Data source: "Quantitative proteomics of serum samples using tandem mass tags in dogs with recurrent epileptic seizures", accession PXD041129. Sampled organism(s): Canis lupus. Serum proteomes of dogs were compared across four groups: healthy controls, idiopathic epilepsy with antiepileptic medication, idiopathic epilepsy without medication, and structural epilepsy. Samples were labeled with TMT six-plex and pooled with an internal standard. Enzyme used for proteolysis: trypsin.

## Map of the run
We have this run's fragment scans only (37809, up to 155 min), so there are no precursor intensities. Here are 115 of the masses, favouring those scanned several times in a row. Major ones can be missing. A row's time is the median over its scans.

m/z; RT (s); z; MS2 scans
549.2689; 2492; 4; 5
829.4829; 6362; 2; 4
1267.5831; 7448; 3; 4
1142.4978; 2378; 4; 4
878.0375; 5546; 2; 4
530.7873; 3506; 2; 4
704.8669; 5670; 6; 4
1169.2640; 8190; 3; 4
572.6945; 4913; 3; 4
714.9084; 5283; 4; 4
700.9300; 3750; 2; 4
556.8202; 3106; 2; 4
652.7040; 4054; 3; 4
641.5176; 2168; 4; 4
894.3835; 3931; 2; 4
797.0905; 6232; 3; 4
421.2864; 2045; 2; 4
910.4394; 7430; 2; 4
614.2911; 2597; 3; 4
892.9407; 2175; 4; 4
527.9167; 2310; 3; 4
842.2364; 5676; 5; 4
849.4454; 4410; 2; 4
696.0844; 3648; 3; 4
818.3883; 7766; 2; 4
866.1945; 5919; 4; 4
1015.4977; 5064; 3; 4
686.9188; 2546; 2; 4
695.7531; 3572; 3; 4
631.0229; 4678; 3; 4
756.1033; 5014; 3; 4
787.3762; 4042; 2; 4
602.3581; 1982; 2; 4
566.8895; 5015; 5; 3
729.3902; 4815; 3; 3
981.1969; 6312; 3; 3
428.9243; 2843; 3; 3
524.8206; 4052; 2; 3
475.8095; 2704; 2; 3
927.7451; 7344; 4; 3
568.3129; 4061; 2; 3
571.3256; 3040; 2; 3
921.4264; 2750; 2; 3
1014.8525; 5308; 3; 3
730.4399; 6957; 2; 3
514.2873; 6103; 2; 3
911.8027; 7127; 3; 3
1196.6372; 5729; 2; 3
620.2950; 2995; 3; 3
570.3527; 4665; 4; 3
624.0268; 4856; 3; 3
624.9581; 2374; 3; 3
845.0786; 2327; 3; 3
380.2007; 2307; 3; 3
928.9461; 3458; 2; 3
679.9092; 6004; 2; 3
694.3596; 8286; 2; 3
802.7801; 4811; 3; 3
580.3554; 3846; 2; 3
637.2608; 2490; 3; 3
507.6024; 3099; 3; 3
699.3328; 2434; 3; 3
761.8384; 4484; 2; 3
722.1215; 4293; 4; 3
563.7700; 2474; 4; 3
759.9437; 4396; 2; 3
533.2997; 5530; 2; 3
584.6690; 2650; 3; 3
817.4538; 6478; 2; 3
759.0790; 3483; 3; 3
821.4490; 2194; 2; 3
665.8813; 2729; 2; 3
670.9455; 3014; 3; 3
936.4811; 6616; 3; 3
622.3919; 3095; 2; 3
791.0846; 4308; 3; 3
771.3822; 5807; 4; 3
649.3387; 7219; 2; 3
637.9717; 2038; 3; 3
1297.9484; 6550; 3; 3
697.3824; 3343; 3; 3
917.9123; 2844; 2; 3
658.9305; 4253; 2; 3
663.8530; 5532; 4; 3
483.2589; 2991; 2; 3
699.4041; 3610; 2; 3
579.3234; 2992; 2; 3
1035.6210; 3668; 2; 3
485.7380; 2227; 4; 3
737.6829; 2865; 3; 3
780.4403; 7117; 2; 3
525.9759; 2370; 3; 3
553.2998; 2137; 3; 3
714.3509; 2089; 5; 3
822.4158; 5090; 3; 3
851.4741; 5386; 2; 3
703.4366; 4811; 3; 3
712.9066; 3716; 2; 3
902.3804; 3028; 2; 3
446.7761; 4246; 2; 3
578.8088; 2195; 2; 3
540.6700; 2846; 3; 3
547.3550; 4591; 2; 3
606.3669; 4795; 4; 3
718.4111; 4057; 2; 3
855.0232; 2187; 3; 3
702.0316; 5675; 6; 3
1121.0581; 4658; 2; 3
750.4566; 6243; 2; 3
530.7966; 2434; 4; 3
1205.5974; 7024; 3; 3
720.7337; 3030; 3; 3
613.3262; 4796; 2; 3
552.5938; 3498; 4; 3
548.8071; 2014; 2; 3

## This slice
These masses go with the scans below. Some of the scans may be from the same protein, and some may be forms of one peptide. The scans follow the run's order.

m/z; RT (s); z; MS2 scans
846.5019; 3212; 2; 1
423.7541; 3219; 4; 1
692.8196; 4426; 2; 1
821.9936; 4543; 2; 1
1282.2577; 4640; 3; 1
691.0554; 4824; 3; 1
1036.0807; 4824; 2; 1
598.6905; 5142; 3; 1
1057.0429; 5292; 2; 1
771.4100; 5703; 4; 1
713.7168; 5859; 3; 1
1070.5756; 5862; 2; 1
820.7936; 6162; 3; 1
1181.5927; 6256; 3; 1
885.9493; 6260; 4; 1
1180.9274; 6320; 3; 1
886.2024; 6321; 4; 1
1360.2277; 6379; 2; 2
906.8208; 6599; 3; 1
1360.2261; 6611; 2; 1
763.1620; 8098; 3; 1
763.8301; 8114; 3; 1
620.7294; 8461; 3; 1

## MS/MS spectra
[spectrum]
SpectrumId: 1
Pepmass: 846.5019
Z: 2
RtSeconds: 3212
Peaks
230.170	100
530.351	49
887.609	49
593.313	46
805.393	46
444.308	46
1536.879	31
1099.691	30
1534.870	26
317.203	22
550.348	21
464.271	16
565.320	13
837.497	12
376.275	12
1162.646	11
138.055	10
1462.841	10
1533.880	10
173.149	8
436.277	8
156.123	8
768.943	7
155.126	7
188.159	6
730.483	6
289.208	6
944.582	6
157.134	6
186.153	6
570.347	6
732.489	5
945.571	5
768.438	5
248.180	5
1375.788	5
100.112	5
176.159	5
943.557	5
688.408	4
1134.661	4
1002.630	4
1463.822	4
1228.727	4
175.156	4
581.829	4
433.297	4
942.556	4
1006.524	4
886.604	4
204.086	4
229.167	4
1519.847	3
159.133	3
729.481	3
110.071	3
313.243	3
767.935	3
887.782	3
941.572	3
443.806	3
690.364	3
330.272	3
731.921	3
Peak identities:
mz,ion
376.275,y1+
433.297,y2+
530.351,y3+
887.609,y4+
444.308,y4++
1002.630,y5+
1099.691,y6+
550.348,y6++
1228.727,y7+
1375.788,y8+
688.408,y8++
317.203,b1+
464.271,b2+
593.313,b3+
690.364,b4+
805.393,b5+
1162.646,b6+
581.829,b6++
289.208,a1+
436.277,a2+
565.320,a3+
1134.661,a6+
837.497,p-H2O++
570.347,int(PDK[TMT6plex])
230.170,cleaved tag
Rank 1: [TMT6plex]-SFEPDK[TMT6plex]PGK[TMT6plex]
Confidence: 99%

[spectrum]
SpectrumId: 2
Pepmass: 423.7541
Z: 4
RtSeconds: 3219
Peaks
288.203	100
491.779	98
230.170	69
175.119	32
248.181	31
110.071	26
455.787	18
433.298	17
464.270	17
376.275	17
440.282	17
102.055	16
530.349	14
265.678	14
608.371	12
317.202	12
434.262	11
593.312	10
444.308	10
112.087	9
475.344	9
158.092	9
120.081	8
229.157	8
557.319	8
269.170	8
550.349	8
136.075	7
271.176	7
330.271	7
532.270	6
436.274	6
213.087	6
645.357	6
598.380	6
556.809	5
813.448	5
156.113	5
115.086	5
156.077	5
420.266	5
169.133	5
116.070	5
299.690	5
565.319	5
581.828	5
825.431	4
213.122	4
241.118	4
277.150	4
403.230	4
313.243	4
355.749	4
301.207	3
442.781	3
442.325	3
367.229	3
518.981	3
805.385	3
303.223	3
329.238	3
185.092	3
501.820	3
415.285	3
The same neutral mass as scan 1, in a different charge state and at about the same time. Recurring here: that scan's b3+, b5+, b6++, y1+, y2+, y3+, y4++ and y6++.
Peak identities:
mz,ion
376.275,y1+
433.298,y2+
530.349,y3+
265.678,y3++
444.308,y4++
501.820,y5++
550.349,y6++
367.229,y6+++
317.202,b1+
464.270,b2+
593.312,b3+
805.385,b5+
581.828,b6++
415.285,y2-H2O+
436.274,a2+
565.319,a3+
102.055,imm(E)
120.081,imm(F)
230.170,cleaved tag
Rank 1: [TMT6plex]-SFEPDK[TMT6plex]PGK[TMT6plex]
Confidence: 99%
Another precursor seems to contribute: [TMT6plex]-ARPALEDLR, charge 3, m/z 423.92; its peaks: y1+ 175.119, y2+ 288.203, y3+ 403.230, y4+ 532.270, y5+ 645.357, y7+ 813.448

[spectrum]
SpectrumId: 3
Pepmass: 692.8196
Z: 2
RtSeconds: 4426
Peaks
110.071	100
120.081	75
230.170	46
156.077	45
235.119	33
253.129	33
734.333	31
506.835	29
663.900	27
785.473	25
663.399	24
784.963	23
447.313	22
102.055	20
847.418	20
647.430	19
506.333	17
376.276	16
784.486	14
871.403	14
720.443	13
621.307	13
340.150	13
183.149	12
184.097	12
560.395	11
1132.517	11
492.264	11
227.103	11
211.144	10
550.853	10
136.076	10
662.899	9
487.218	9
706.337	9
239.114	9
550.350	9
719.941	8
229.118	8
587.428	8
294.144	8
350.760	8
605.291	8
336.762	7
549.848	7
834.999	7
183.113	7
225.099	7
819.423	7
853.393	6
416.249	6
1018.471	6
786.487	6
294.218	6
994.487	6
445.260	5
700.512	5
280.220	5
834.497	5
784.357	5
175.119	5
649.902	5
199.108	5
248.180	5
Peak identities:
mz,ion
156.077,y1+
253.129,y2+
492.264,b2+
621.307,b3+
871.403,b5+
1018.471,b6+
1132.517,b7+
235.119,y2-H2O+
853.393,b5-H2O+
102.055,imm(E)
110.071,imm(H)
120.081,imm(F)
136.076,imm(Y)
230.170,cleaved tag
Rank 1: [TMT6plex]-FDEYSFNPH
Confidence: 99%

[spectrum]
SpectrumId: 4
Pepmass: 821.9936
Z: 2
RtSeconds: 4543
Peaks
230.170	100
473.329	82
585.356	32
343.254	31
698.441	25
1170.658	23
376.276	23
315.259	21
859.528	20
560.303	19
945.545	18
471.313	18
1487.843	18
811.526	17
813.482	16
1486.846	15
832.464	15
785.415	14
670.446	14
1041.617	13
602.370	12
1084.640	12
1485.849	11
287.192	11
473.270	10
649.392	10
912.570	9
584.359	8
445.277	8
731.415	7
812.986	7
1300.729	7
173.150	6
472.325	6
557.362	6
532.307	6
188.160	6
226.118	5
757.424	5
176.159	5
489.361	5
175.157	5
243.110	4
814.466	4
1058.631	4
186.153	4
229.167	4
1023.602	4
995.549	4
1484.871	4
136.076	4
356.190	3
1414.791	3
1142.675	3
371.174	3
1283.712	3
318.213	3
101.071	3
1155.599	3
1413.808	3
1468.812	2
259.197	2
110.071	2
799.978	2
Peak identities:
mz,ion
376.276,y1+
473.329,y2+
602.370,y3+
731.415,y4+
832.464,y5+
945.545,y6+
1058.631,y7+
1300.729,y9+
343.254,b1+
471.313,b2+
585.356,b3+
698.441,b4+
811.526,b5+
912.570,b6+
1041.617,b7+
1170.658,b8+
584.359,y3-H2O+
1283.712,y9-NH3+
1023.602,b7-H2O+
315.259,a1+
557.362,a3+
670.446,a4+
812.986,p-H2O++
813.482,p-NH3++
243.110,int(QN)
356.190,int(QNI)
101.071,imm(Q)
230.170,cleaved tag
Rank 1: [TMT6plex]-IQNILTEEPK[TMT6plex]
Confidence: 99%
Another precursor seems to contribute: [TMT6plex]-GWSPQPIC[Carbamidomethyl]IK[TMT6plex], charge 2, m/z 822.47; its peaks: b2+ 473.270, y2+ 489.361, b3+ 560.303, y3+ 649.392, b5+ 785.415, y5+ 859.528, b7+ 995.549, y7+ 1084.640

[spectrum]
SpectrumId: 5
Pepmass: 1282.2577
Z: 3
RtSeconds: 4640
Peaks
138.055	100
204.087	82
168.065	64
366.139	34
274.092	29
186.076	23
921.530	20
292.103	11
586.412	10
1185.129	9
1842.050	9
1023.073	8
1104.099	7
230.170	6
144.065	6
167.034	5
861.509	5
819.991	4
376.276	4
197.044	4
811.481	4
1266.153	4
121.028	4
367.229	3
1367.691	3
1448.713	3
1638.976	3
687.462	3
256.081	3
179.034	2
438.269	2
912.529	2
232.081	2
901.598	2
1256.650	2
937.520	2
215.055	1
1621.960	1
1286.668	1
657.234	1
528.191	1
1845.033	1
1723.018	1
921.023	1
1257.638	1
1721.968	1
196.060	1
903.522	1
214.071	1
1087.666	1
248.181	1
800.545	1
Peak identities:
mz,ion
376.276,y1+
586.412,y3+
687.462,y4+
800.545,y5+
901.598,y6+
1087.666,y7+
367.229,b1+
438.269,b2+
138.055,ox HexNAc fragment
144.065,ox HexNAc fragment
168.065,ox HexNAc-2H2O
186.076,ox HexNAc-H2O
204.087,ox HexNAc
274.092,ox NeuAc-H2O
292.103,ox NeuAc
366.139,ox HexHexNAc
528.191,ox Hex2HexNAc
657.234,ox HexHexNAcNeuAc
819.991,Y0++
921.530,Y1++
1023.073,Y2++
1104.099,Y3++
1185.129,Y4++
1266.153,Y5++
1638.976,Y0+
1842.050,Y1+
230.170,cleaved tag
Rank 1: [TMT6plex]-HAN[Glycan:HexNAc4Hex5NeuAc2]WTLTPLK[TMT6plex] isolated at M+1
Confidence: 90%

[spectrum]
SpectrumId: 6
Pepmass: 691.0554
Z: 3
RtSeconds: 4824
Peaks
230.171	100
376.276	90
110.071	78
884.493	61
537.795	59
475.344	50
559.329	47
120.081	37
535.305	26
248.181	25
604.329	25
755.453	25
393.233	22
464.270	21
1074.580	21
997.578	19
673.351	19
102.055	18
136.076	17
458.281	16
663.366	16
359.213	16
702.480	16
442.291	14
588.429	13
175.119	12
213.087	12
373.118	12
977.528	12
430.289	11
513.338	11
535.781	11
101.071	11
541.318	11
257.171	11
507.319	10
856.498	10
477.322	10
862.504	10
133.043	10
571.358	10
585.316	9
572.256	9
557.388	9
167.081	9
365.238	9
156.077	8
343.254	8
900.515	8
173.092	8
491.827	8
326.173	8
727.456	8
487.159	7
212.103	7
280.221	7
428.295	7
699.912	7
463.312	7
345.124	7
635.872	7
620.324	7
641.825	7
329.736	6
Peak identities:
mz,ion
376.276,y1+
475.344,y2+
588.429,y3+
862.504,y5+
977.528,y6+
1074.580,y7+
537.795,y7++
359.213,b1+
458.281,b2+
559.329,b3+
755.453,b5+
884.493,b6+
997.578,b7+
541.318,b3-H2O+
430.289,a2+
727.456,a5+
856.498,a6+
326.173,int(PVE)
373.118,int(PN[Deamidated]C[Carbamidomethyl])
487.159,int(PN[Deamidated]C[Carbamidomethyl]N)
102.055,imm(E)
133.043,imm(C(cam))
230.171,cleaved tag
Rank 1: [TMT6plex]-EVTPVELPN[Deamidated]C[Carbamidomethyl]NLVK[TMT6plex]
Confidence: 98%

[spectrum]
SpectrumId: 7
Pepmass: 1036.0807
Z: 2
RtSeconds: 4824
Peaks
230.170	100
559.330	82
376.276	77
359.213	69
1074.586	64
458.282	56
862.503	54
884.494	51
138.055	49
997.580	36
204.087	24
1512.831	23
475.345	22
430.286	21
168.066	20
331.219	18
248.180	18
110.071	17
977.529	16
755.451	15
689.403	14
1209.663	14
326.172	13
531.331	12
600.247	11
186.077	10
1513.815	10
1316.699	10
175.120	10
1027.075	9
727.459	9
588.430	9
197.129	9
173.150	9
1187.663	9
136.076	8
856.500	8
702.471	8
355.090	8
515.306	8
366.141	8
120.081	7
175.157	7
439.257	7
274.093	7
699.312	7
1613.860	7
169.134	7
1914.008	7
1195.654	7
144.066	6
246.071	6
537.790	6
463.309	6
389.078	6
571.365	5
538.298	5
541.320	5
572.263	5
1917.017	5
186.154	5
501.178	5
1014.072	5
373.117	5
Same neutral mass as scan 6, in a different charge state and at about the same time. The peaks in common include that scan's b7+, y1+, y2+, y3+, y5+, y6+, y7+ and y7++.
Peak identities:
mz,ion
376.276,y1+
475.345,y2+
588.430,y3+
702.471,y4+
862.503,y5+
977.529,y6+
1074.586,y7+
537.790,y7++
1187.663,y8+
1316.699,y9+
1512.831,y11+
359.213,b1+
458.282,b2+
559.330,b3+
755.451,b5+
884.494,b6+
997.580,b7+
1209.663,b9+
541.320,b3-H2O+
331.219,a1+
430.286,a2+
531.331,a3+
727.459,a5+
856.500,a6+
1027.075,p-H2O++
169.134,int(PV-CO)
197.129,int(PV)
326.172,int(PVE)
373.117,int(PN[Deamidated]C[Carbamidomethyl])
439.257,int(PVEL)
600.247,int(PN[Deamidated]C[Carbamidomethyl]NL)
699.312,int(PN[Deamidated]C[Carbamidomethyl]NLV)
230.170,cleaved tag
Rank 1: [TMT6plex]-EVTPVELPN[Deamidated]C[Carbamidomethyl]NLVK[TMT6plex]
Confidence: 99%

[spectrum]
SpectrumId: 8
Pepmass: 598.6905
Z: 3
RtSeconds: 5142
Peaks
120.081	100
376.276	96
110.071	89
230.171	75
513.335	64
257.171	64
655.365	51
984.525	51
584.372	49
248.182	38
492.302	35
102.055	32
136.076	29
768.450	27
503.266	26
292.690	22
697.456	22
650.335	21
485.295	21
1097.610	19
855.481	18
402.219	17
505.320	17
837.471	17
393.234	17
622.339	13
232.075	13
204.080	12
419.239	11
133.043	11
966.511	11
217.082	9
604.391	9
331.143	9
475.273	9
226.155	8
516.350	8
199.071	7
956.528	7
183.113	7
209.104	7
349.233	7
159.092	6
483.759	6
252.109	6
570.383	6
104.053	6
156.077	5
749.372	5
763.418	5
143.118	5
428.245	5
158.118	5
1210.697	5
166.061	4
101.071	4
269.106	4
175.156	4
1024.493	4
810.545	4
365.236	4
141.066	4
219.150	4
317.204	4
Peak identities:
mz,ion
376.276,y1+
513.335,y2+
257.171,y2++
584.372,y3+
292.690,y3++
697.456,y4+
349.233,y4++
810.545,y5+
393.234,b1+
492.302,b2+
655.365,b3+
768.450,b4+
855.481,b5+
984.525,b6+
1097.610,b7+
1210.697,b8+
837.471,b5-H2O+
966.511,b6-H2O+
365.236,a1+
956.528,a6+
199.071,int(SE-H2O)
209.104,int(AH)
217.082,int(SE)
102.055,imm(E)
110.071,imm(H)
136.076,imm(Y)
230.171,cleaved tag
Rank 1: [TMT6plex]-YVYISELLAHK[TMT6plex]
Confidence: 99%

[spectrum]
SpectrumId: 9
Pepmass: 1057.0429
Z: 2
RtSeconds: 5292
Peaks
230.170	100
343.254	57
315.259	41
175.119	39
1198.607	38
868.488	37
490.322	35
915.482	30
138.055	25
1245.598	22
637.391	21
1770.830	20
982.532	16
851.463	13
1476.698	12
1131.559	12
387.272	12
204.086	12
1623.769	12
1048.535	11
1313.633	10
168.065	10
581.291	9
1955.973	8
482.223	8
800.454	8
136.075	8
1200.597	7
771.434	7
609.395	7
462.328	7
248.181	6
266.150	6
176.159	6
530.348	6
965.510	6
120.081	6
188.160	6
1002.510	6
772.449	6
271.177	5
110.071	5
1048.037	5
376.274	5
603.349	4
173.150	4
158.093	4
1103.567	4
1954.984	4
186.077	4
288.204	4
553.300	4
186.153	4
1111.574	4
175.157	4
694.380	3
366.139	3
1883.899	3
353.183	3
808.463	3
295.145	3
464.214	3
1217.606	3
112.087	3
Peak identities:
mz,ion
175.119,y1+
288.204,y2+
387.272,y3+
603.349,y5+
771.434,y7+
868.488,y8+
982.532,y9+
1111.574,y10+
1198.607,y11+
1313.633,y12+
1476.698,y13+
1623.769,y14+
1770.830,y15+
343.254,b1+
490.322,b2+
637.391,b3+
800.454,b4+
915.482,b5+
1002.510,b6+
1131.559,b7+
1245.598,b8+
158.093,y1-NH3+
271.177,y2-NH3+
851.463,y8-NH3+
965.510,y9-NH3+
315.259,a1+
462.328,a2+
609.395,a3+
1103.567,a7+
1217.606,a8+
1048.037,p-H2O++
1048.535,p-NH3++
266.150,int(PPA)
295.145,int(FF)
353.183,int(PPAS)
482.223,int(PPASE)
581.291,int(PPASEV)
112.087,imm(R-NH3)
120.081,imm(F)
136.075,imm(Y)
230.170,cleaved tag
Rank 1: [TMT6plex]-IFFYDSENPPASEVIR
Confidence: 99%

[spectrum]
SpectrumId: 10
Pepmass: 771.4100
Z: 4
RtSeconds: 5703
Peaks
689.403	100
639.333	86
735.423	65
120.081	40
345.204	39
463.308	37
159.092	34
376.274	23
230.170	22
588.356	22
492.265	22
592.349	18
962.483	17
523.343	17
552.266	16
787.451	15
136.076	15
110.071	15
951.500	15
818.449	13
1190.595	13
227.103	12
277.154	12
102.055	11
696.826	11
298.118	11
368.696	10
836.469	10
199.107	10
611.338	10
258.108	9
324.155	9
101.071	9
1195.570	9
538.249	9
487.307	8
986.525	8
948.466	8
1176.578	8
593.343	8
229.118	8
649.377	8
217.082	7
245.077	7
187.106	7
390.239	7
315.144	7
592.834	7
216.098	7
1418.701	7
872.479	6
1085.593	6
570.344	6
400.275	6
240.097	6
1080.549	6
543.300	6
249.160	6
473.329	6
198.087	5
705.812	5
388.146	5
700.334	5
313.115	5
Peak identities:
mz,ion
376.274,y1+
523.343,y2+
872.479,y5+
986.525,y6+
1085.593,y7+
543.300,y7++
592.834,y8++
649.377,y9++
787.451,y11++
400.275,b2+
487.307,b3+
588.356,b4+
735.423,b5+
836.469,b6+
951.500,b7+
1080.549,b8+
1195.570,b9+
570.344,b4-H2O+
390.239,int(YLL)
102.055,imm(E)
110.071,imm(H)
120.081,imm(F)
136.076,imm(Y)
230.170,cleaved tag
Rank 1: [TMT6plex]-GISTFTDEDNTVYLLVVNHPDFK[TMT6plex]
Confidence: 99%

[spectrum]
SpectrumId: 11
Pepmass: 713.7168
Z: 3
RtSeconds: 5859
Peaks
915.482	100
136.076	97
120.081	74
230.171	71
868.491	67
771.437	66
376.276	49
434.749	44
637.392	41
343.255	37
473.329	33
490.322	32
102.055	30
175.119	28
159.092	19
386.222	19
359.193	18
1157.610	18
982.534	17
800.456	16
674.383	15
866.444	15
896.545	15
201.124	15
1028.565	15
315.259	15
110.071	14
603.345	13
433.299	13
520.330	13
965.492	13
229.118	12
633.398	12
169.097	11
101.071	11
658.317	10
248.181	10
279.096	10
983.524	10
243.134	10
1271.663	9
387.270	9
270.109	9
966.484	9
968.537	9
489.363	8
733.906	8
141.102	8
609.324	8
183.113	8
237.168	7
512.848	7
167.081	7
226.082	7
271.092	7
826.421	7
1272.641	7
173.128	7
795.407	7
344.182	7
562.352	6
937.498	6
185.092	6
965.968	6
Peak identities:
mz,ion
175.119,y1+
387.270,y3+
603.345,y5+
674.383,y6+
771.437,y7+
386.222,y7++
868.491,y8+
434.749,y8++
982.534,y9+
343.255,b1+
490.322,b2+
637.392,b3+
800.456,b4+
915.482,b5+
1028.565,b6+
1157.610,b7+
1271.663,b8+
315.259,a1+
141.102,int(PA-CO)
169.097,int(PA)
201.124,int(DL-CO)
229.118,int(DL)
243.134,int(LE)
279.096,int(YD)
102.055,imm(E)
120.081,imm(F)
136.076,imm(Y)
230.171,cleaved tag
Rank 1: [TMT6plex]-IFFYDLENPPASEVIR
Confidence: 99%

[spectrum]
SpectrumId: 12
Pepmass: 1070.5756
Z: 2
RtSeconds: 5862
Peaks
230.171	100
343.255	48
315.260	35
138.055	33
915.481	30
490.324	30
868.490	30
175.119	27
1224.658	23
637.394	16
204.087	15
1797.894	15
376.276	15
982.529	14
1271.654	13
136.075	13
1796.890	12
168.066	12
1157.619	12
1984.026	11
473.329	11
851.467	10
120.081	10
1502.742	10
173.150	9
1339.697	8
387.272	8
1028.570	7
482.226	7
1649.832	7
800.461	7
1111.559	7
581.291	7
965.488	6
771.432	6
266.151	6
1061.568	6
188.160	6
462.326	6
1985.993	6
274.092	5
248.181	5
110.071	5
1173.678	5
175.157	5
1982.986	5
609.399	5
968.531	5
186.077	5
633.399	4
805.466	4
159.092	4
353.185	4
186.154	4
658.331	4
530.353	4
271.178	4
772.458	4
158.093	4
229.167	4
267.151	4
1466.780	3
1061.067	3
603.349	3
Peak identities:
mz,ion
175.119,y1+
387.272,y3+
603.349,y5+
771.432,y7+
868.490,y8+
982.529,y9+
1111.559,y10+
1224.658,y11+
1339.697,y12+
1502.742,y13+
1649.832,y14+
1796.890,y15+
343.255,b1+
490.324,b2+
637.394,b3+
800.461,b4+
915.481,b5+
1028.570,b6+
1157.619,b7+
1271.654,b8+
158.093,y1-NH3+
271.178,y2-NH3+
851.467,y8-NH3+
315.260,a1+
462.326,a2+
609.399,a3+
772.458,a4+
1061.067,p-H2O++
1061.568,p-NH3++
266.151,int(PPA)
353.185,int(PPAS)
482.226,int(PPASE)
581.291,int(PPASEV)
120.081,imm(F)
136.075,imm(Y)
230.171,cleaved tag
1797.894,y15+ isotope
Rank 1: [TMT6plex]-IFFYDLENPPASEVIR isolated at M+1
Confidence: 99%

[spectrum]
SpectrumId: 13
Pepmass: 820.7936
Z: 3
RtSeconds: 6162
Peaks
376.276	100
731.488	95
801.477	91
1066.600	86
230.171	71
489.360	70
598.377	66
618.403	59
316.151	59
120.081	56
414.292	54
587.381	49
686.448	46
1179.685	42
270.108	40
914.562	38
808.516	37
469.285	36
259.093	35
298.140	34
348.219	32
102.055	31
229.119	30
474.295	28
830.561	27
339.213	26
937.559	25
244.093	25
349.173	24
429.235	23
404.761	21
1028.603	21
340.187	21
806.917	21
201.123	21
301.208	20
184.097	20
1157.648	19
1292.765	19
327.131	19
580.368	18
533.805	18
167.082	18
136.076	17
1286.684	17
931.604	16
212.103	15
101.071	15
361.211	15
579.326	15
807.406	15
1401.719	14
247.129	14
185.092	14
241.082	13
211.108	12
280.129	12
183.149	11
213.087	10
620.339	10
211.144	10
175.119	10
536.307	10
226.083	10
Peak identities:
mz,ion
376.276,y1+
489.360,y2+
618.403,y3+
731.488,y4+
830.561,y5+
931.604,y6+
361.211,b1+
474.295,b2+
587.381,b3+
686.448,b4+
801.477,b5+
914.562,b6+
1028.603,b7+
1157.648,b8+
1286.684,b9+
1401.719,b10+
101.071,imm(Q)
102.055,imm(E)
230.171,cleaved tag
Rank 1: [TMT6plex]-MLLVDLNEEDQTVLELK[TMT6plex]
Confidence: 99%

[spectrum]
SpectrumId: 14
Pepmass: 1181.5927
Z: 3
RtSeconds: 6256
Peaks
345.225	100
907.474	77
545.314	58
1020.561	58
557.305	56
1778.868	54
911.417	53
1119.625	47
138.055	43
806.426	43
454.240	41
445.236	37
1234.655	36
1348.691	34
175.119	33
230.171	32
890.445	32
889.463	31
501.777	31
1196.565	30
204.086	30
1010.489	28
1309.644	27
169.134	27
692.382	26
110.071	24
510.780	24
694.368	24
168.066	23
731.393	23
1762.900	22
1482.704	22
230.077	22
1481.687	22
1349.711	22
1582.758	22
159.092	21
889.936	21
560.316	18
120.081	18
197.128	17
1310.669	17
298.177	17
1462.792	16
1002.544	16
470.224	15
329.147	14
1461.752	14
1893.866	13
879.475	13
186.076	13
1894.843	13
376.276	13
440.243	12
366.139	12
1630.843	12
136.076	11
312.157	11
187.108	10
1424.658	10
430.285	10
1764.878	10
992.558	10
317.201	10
Peak identities:
mz,ion
175.119,y1+
345.225,y3+
557.305,y5+
694.368,y6+
911.417,y8+
1010.489,y9+
1196.565,y10+
1309.644,y11+
1424.658,y12+
1481.687,y13+
1582.758,y14+
1778.868,y16+
889.936,y16++
1893.866,y17+
317.201,b1+
430.285,b2+
545.314,b3+
692.382,b4+
806.426,b5+
907.474,b6+
1020.561,b7+
1119.625,b8+
1234.655,b9+
1348.691,b10+
1762.900,b14+
889.463,b6-H2O+
890.445,b6-NH3+
1002.544,b7-H2O+
1630.843,b13-NH3+
879.475,a6+
992.558,a7+
169.134,int(PV-CO)
187.108,int(SV)
197.128,int(PV)
230.077,int(DN)
298.177,int(PVT)
312.157,int(VDP)
329.147,int(VDN)
470.224,int(PVTGD)
110.071,imm(H)
120.081,imm(F)
159.092,imm(W)
230.171,cleaved tag
Rank 1: [TMT6plex]-SLDFNTLVDNISVDPVTGDLWVGC[Carbamidomethyl]HPN[Deamidated]GIR isolated at M+2
Confidence: 90%

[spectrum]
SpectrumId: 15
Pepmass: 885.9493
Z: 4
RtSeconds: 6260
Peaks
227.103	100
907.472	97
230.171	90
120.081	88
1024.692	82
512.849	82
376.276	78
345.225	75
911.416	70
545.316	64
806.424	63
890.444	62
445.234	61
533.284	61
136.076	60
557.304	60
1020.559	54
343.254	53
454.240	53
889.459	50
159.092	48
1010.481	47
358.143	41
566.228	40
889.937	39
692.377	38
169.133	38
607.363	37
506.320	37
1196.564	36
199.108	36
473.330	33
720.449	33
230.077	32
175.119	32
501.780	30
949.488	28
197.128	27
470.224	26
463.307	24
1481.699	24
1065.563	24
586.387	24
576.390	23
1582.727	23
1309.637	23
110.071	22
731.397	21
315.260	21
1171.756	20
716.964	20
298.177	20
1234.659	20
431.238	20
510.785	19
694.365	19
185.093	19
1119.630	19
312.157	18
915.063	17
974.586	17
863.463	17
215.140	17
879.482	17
Peak identities:
mz,ion
175.119,y1+
345.225,y3+
557.304,y5+
694.365,y6+
911.416,y8+
1010.481,y9+
1196.564,y10+
1309.637,y11+
1481.699,y13+
1582.727,y14+
889.937,y16++
545.316,b3+
692.377,b4+
806.424,b5+
907.472,b6+
1020.559,b7+
1119.630,b8+
1234.659,b9+
889.459,b6-H2O+
890.444,b6-NH3+
879.482,a6+
169.133,int(PV-CO)
197.128,int(PV)
215.140,int(TL)
230.077,int(DN)
298.177,int(PVT)
312.157,int(VDP)
470.224,int(PVTGD)
110.071,imm(H)
120.081,imm(F)
159.092,imm(W)
230.171,cleaved tag
Rank 1: [TMT6plex]-SLDFNTLVDNISVDPVTGDLWVGC[Carbamidomethyl]HPN[Deamidated]GIR
Confidence: 98%

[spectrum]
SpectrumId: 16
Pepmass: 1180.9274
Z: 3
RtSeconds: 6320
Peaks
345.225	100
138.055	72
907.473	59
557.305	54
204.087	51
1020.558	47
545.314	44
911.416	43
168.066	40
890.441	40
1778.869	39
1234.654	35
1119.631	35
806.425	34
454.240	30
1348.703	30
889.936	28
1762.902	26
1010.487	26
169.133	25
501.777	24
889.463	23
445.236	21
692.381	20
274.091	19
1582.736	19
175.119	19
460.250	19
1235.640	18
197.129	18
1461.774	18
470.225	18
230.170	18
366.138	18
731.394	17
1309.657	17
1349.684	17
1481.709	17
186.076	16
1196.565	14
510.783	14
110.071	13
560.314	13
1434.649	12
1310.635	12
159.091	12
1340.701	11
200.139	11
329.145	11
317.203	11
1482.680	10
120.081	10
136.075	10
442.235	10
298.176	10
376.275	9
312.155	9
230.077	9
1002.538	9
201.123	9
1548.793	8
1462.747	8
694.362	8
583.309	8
Same neutral mass as scan 15, at another charge. Recurring here: that scan's y6+, y8+, y9+, y10+, y11+, y13+, y14+ and y16++.
Peak identities:
mz,ion
175.119,y1+
345.225,y3+
460.250,y4+
557.305,y5+
694.362,y6+
911.416,y8+
1010.487,y9+
1196.565,y10+
1309.657,y11+
1481.709,y13+
1582.736,y14+
1778.869,y16+
889.936,y16++
317.203,b1+
545.314,b3+
692.381,b4+
806.425,b5+
907.473,b6+
1020.558,b7+
1119.631,b8+
1234.654,b9+
1348.703,b10+
1461.774,b11+
1762.902,b14+
889.463,b6-H2O+
890.441,b6-NH3+
1002.538,b7-H2O+
169.133,int(PV-CO)
197.129,int(PV)
201.123,int(IS)
230.077,int(DN)
298.176,int(PVT)
312.155,int(VDP)
329.145,int(VDN)
470.225,int(PVTGD)
583.309,int(PVTGDL)
110.071,imm(H)
120.081,imm(F)
159.091,imm(W)
230.170,cleaved tag
Rank 1: [TMT6plex]-SLDFNTLVDNISVDPVTGDLWVGC[Carbamidomethyl]HPN[Deamidated]GIR
Confidence: 99%

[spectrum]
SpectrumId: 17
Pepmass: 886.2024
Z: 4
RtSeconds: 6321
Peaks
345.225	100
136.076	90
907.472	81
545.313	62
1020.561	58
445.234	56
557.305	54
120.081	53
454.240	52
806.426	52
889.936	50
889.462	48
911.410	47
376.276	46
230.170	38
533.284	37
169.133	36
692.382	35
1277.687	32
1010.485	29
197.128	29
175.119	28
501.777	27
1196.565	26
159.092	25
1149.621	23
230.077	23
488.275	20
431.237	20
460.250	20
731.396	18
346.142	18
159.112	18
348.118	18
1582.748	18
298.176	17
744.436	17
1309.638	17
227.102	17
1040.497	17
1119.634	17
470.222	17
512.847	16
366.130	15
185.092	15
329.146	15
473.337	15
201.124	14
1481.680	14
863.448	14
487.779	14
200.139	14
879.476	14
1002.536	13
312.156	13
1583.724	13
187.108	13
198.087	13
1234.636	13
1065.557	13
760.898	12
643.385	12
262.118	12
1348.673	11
Peak identities:
mz,ion
175.119,y1+
345.225,y3+
460.250,y4+
557.305,y5+
911.410,y8+
1010.485,y9+
1196.565,y10+
1309.638,y11+
1481.680,y13+
1582.748,y14+
889.936,y16++
1040.497,y19++
545.313,b3+
692.382,b4+
806.426,b5+
907.472,b6+
1020.561,b7+
1119.634,b8+
1234.636,b9+
889.462,b6-H2O+
1002.536,b7-H2O+
879.476,a6+
159.112,int(SV-CO)
169.133,int(PV-CO)
187.108,int(SV)
197.128,int(PV)
201.124,int(IS)
230.077,int(DN)
262.118,int(FN)
298.176,int(PVT)
312.156,int(VDP)
329.146,int(VDN)
470.222,int(PVTGD)
120.081,imm(F)
159.092,imm(W)
230.170,cleaved tag
Rank 1: [TMT6plex]-SLDFNTLVDNISVDPVTGDLWVGC[Carbamidomethyl]HPN[Deamidated]GIR isolated at M+1
Confidence: 90%

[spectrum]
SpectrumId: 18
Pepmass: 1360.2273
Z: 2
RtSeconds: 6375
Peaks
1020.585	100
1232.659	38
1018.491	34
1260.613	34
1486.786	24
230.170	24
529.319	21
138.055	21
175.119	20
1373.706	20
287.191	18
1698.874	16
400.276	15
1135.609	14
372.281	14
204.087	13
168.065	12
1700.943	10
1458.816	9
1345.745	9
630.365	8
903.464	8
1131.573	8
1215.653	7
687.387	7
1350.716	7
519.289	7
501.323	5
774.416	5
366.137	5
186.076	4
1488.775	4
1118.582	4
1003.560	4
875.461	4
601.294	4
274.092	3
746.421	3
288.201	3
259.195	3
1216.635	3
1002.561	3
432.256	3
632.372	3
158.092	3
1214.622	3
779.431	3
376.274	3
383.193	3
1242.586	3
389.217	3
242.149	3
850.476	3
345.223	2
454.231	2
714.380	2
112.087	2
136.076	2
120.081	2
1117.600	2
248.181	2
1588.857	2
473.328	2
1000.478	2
Peak identities:
mz,ion
175.119,y1+
288.201,y2+
345.223,y3+
432.256,y4+
519.289,y5+
632.372,y6+
779.431,y7+
850.476,y8+
1020.585,y10+
1135.609,y11+
1232.659,y12+
1345.745,y13+
1458.816,y14+
1700.943,y16+
1216.635,y23++
287.191,b1+
400.276,b2+
529.319,b3+
630.365,b4+
687.387,b5+
774.416,b6+
903.464,b7+
1018.491,b8+
1131.573,b9+
1260.613,b10+
1373.706,b11+
1486.786,b12+
1698.874,b14+
158.092,y1-NH3+
1002.561,y10-H2O+
1003.560,y10-NH3+
1117.600,y11-H2O+
1118.582,y11-NH3+
1215.653,y12-NH3+
1000.478,b8-H2O+
1242.586,b10-H2O+
259.195,a1+
372.281,a2+
501.323,a3+
746.421,a6+
875.461,a7+
1350.716,p-H2O++
242.149,int(GLA)
383.193,int(LPN[Deamidated]G)
389.217,int(GLAF)
454.231,int(PN[Deamidated]GLA)
601.294,int(PN[Deamidated]GLAF)
112.087,imm(R-NH3)
120.081,imm(F)
230.170,cleaved tag
Rank 1: [TMT6plex]-GIETGSEDLEILPN[Deamidated]GLAFISSGLR isolated at M+1
Confidence: 90%

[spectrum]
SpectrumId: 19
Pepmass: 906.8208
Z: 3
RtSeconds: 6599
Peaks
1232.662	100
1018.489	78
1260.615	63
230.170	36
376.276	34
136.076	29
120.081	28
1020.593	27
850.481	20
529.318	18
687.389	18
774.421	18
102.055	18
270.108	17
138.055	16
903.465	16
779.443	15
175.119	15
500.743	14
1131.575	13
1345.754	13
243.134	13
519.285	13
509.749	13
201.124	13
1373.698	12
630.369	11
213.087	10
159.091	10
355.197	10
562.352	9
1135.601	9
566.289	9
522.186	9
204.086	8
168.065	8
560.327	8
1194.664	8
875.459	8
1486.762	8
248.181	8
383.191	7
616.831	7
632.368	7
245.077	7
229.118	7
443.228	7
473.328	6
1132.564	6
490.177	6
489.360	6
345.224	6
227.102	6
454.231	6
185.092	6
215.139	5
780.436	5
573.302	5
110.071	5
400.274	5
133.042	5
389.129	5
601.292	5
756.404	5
Peak identities:
mz,ion
175.119,y1+
345.224,y3+
519.285,y5+
632.368,y6+
779.443,y7+
850.481,y8+
1020.593,y10+
1135.601,y11+
1232.662,y12+
616.831,y12++
1345.754,y13+
400.274,b2+
529.318,b3+
630.369,b4+
687.389,b5+
774.421,b6+
903.465,b7+
1018.489,b8+
1131.575,b9+
1260.615,b10+
1373.698,b11+
1486.762,b12+
756.404,b6-H2O+
185.092,int(PN[Deamidated]-CO)
201.124,int(IS)
213.087,int(PN[Deamidated])
215.139,int(IE-CO)
229.118,int(DL)
243.134,int(IE)
245.077,int(ED)
270.108,int(PN[Deamidated]G)
383.191,int(LPN[Deamidated]G)
389.129,int(GSED)
454.231,int(PN[Deamidated]GLA)
102.055,imm(E)
120.081,imm(F)
230.170,cleaved tag
Rank 1: [TMT6plex]-GIETGSEDLEILPN[Deamidated]GLAFISSGLR
Confidence: 99%

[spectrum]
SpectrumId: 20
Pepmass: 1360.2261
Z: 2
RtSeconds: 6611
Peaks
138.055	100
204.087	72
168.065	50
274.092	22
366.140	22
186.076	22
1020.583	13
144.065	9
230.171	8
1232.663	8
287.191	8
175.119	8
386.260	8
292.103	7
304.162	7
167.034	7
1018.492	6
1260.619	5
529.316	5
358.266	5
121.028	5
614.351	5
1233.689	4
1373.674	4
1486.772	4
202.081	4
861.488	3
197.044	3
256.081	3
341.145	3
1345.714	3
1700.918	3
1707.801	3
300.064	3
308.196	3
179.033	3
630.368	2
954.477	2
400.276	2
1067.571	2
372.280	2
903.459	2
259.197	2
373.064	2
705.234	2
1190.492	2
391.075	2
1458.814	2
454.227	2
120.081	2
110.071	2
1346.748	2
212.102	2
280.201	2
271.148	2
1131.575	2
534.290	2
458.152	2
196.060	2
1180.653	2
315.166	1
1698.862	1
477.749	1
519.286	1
Peak identities:
mz,ion
175.119,y1+
519.286,y5+
1020.583,y10+
1232.663,y12+
1458.814,y14+
287.191,b1+
400.276,b2+
529.316,b3+
630.368,b4+
903.459,b7+
1018.492,b8+
1131.575,b9+
1260.619,b10+
1373.674,b11+
1486.772,b12+
1698.862,b14+
614.351,y6-H2O+
259.197,a1+
372.280,a2+
120.081,imm(F)
230.171,cleaved tag
Rank 1: [TMT6plex]-GIETGSEDLEILPN[Deamidated]GLAFISSGLR isolated at M+1
Confidence: 90%

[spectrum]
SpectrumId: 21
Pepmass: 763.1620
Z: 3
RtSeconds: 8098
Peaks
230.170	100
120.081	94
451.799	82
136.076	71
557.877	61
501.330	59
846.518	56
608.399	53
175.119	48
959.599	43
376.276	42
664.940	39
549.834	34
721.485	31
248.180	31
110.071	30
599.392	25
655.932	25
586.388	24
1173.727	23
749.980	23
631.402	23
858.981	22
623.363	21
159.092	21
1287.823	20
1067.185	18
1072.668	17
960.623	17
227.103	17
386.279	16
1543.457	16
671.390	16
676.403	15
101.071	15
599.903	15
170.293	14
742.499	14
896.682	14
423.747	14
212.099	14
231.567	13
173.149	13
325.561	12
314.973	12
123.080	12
Peak identities:
mz,ion
175.119,y1+
676.403,y6+
846.518,y8+
959.599,y9+
1072.668,y10+
1173.727,y11+
386.279,b3++
451.799,b4++
501.330,b5++
557.877,b6++
608.399,b7++
664.940,b8++
721.485,b9++
749.980,b10++
599.392,b7-H2O++
655.932,b8-H2O++
120.081,imm(F)
230.170,cleaved tag
Rank 1: [TMT6plex]-AK[TMT6plex]LMVLTLLGLGLALFR
Confidence: 99%

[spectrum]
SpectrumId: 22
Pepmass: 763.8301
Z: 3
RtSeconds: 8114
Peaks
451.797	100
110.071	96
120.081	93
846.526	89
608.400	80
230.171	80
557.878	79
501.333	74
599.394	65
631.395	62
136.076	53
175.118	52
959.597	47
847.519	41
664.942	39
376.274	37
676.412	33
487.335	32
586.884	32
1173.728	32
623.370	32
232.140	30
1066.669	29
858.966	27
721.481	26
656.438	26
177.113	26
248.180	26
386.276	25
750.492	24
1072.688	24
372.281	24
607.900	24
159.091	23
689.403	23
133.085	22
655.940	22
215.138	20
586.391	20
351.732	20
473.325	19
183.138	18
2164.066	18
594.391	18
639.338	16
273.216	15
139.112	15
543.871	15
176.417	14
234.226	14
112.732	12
Peak identities:
mz,ion
175.118,y1+
676.412,y6+
846.526,y8+
959.597,y9+
1072.688,y10+
1173.728,y11+
386.276,b3++
451.797,b4++
501.333,b5++
557.878,b6++
608.400,b7++
664.942,b8++
721.481,b9++
599.394,b7-H2O++
655.940,b8-H2O++
656.438,b8-NH3++
273.216,a1+
215.138,int(LT)
120.081,imm(F)
230.171,cleaved tag
Rank 1: [TMT6plex]-AK[TMT6plex]LMVLTLLGLGLALFR isolated at M+2
Confidence: 99%

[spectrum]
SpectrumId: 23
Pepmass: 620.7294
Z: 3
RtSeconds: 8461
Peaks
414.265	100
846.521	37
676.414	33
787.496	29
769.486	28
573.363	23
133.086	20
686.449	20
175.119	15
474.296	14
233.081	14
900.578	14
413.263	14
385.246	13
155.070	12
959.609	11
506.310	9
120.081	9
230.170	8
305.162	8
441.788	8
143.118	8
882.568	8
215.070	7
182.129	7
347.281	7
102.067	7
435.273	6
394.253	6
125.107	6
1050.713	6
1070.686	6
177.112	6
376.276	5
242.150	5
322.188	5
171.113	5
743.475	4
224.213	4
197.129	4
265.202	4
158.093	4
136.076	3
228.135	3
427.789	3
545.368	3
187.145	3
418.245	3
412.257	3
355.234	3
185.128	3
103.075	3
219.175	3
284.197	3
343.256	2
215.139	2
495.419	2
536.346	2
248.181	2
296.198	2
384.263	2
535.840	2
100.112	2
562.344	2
Peak identities:
mz,ion
175.119,y1+
322.188,y2+
435.273,y3+
506.310,y4+
676.414,y6+
846.521,y8+
959.609,y9+
343.256,b1+
474.296,b2+
573.363,b3+
686.449,b4+
787.496,b5+
900.578,b6+
1070.686,b8+
158.093,y1-NH3+
305.162,y2-NH3+
418.245,y3-NH3+
769.486,b5-H2O+
882.568,b6-H2O+
545.368,a3+
143.118,int(LG-CO)
171.113,int(LG)
185.128,int(LA)
187.145,int(LT-CO)
197.129,int(LT-H2O)
215.139,int(LT)
228.135,int(GLG)
242.150,int(GLA)
284.197,int(LLG)
355.234,int(LGLA)
385.246,int(TLLG)
120.081,imm(F)
230.170,cleaved tag
Rank 1: [TMT6plex]-LMVLTLLGLGLALFR isolated at M+1
Confidence: 99%

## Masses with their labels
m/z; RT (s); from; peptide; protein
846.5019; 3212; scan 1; [TMT6plex]-SFEPDK[TMT6plex]PGK[TMT6plex]; PON1
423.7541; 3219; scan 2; [TMT6plex]-SFEPDK[TMT6plex]PGK[TMT6plex]; PON1
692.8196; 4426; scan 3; [TMT6plex]-FDEYSFNPH; PON1
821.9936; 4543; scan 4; [TMT6plex]-IQNILTEEPK[TMT6plex]; PON1
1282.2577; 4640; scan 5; [TMT6plex]-HAN[Glycan:HexNAc4Hex5NeuAc2]WTLTPLK[TMT6plex] isolated at M+1; PON1
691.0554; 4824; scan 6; [TMT6plex]-EVTPVELPN[Deamidated]C[Carbamidomethyl]NLVK[TMT6plex]; PON1
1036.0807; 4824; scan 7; [TMT6plex]-EVTPVELPN[Deamidated]C[Carbamidomethyl]NLVK[TMT6plex]; PON1
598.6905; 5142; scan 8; [TMT6plex]-YVYISELLAHK[TMT6plex]; PON1
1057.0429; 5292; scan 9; [TMT6plex]-IFFYDSENPPASEVIR; PON1
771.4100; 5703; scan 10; [TMT6plex]-GISTFTDEDNTVYLLVVNHPDFK[TMT6plex]; PON1
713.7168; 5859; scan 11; [TMT6plex]-IFFYDLENPPASEVIR; a variant or close relative of PON1
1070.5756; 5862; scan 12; [TMT6plex]-IFFYDLENPPASEVIR isolated at M+1; a variant or close relative of PON1
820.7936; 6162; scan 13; [TMT6plex]-MLLVDLNEEDQTVLELK[TMT6plex]; PON1
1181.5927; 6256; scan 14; [TMT6plex]-SLDFNTLVDNISVDPVTGDLWVGC[Carbamidomethyl]HPN[Deamidated]GIR isolated at M+2; PON1
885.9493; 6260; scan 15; [TMT6plex]-SLDFNTLVDNISVDPVTGDLWVGC[Carbamidomethyl]HPN[Deamidated]GIR; PON1
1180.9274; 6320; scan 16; [TMT6plex]-SLDFNTLVDNISVDPVTGDLWVGC[Carbamidomethyl]HPN[Deamidated]GIR; PON1
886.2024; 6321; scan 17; [TMT6plex]-SLDFNTLVDNISVDPVTGDLWVGC[Carbamidomethyl]HPN[Deamidated]GIR isolated at M+1; PON1
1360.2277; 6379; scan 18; [TMT6plex]-GIETGSEDLEILPN[Deamidated]GLAFISSGLR isolated at M+1; PON1
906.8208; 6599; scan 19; [TMT6plex]-GIETGSEDLEILPN[Deamidated]GLAFISSGLR; PON1
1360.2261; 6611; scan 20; [TMT6plex]-GIETGSEDLEILPN[Deamidated]GLAFISSGLR isolated at M+1; PON1
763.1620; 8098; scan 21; [TMT6plex]-AK[TMT6plex]LMVLTLLGLGLALFR; PON1
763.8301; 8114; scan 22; [TMT6plex]-AK[TMT6plex]LMVLTLLGLGLALFR isolated at M+2; PON1
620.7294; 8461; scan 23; [TMT6plex]-LMVLTLLGLGLALFR isolated at M+1; PON1

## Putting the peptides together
- Scans 1, 2, 3, 4, 5, 6, 7, 8, 9, 10, 11, 12, 13, 14, 15, 16, 17, 18, 19, 20, 21, 22 and 23: 14 peptides of Paraoxonase (PON1, A0A8C0NUH5) or of its close relatives.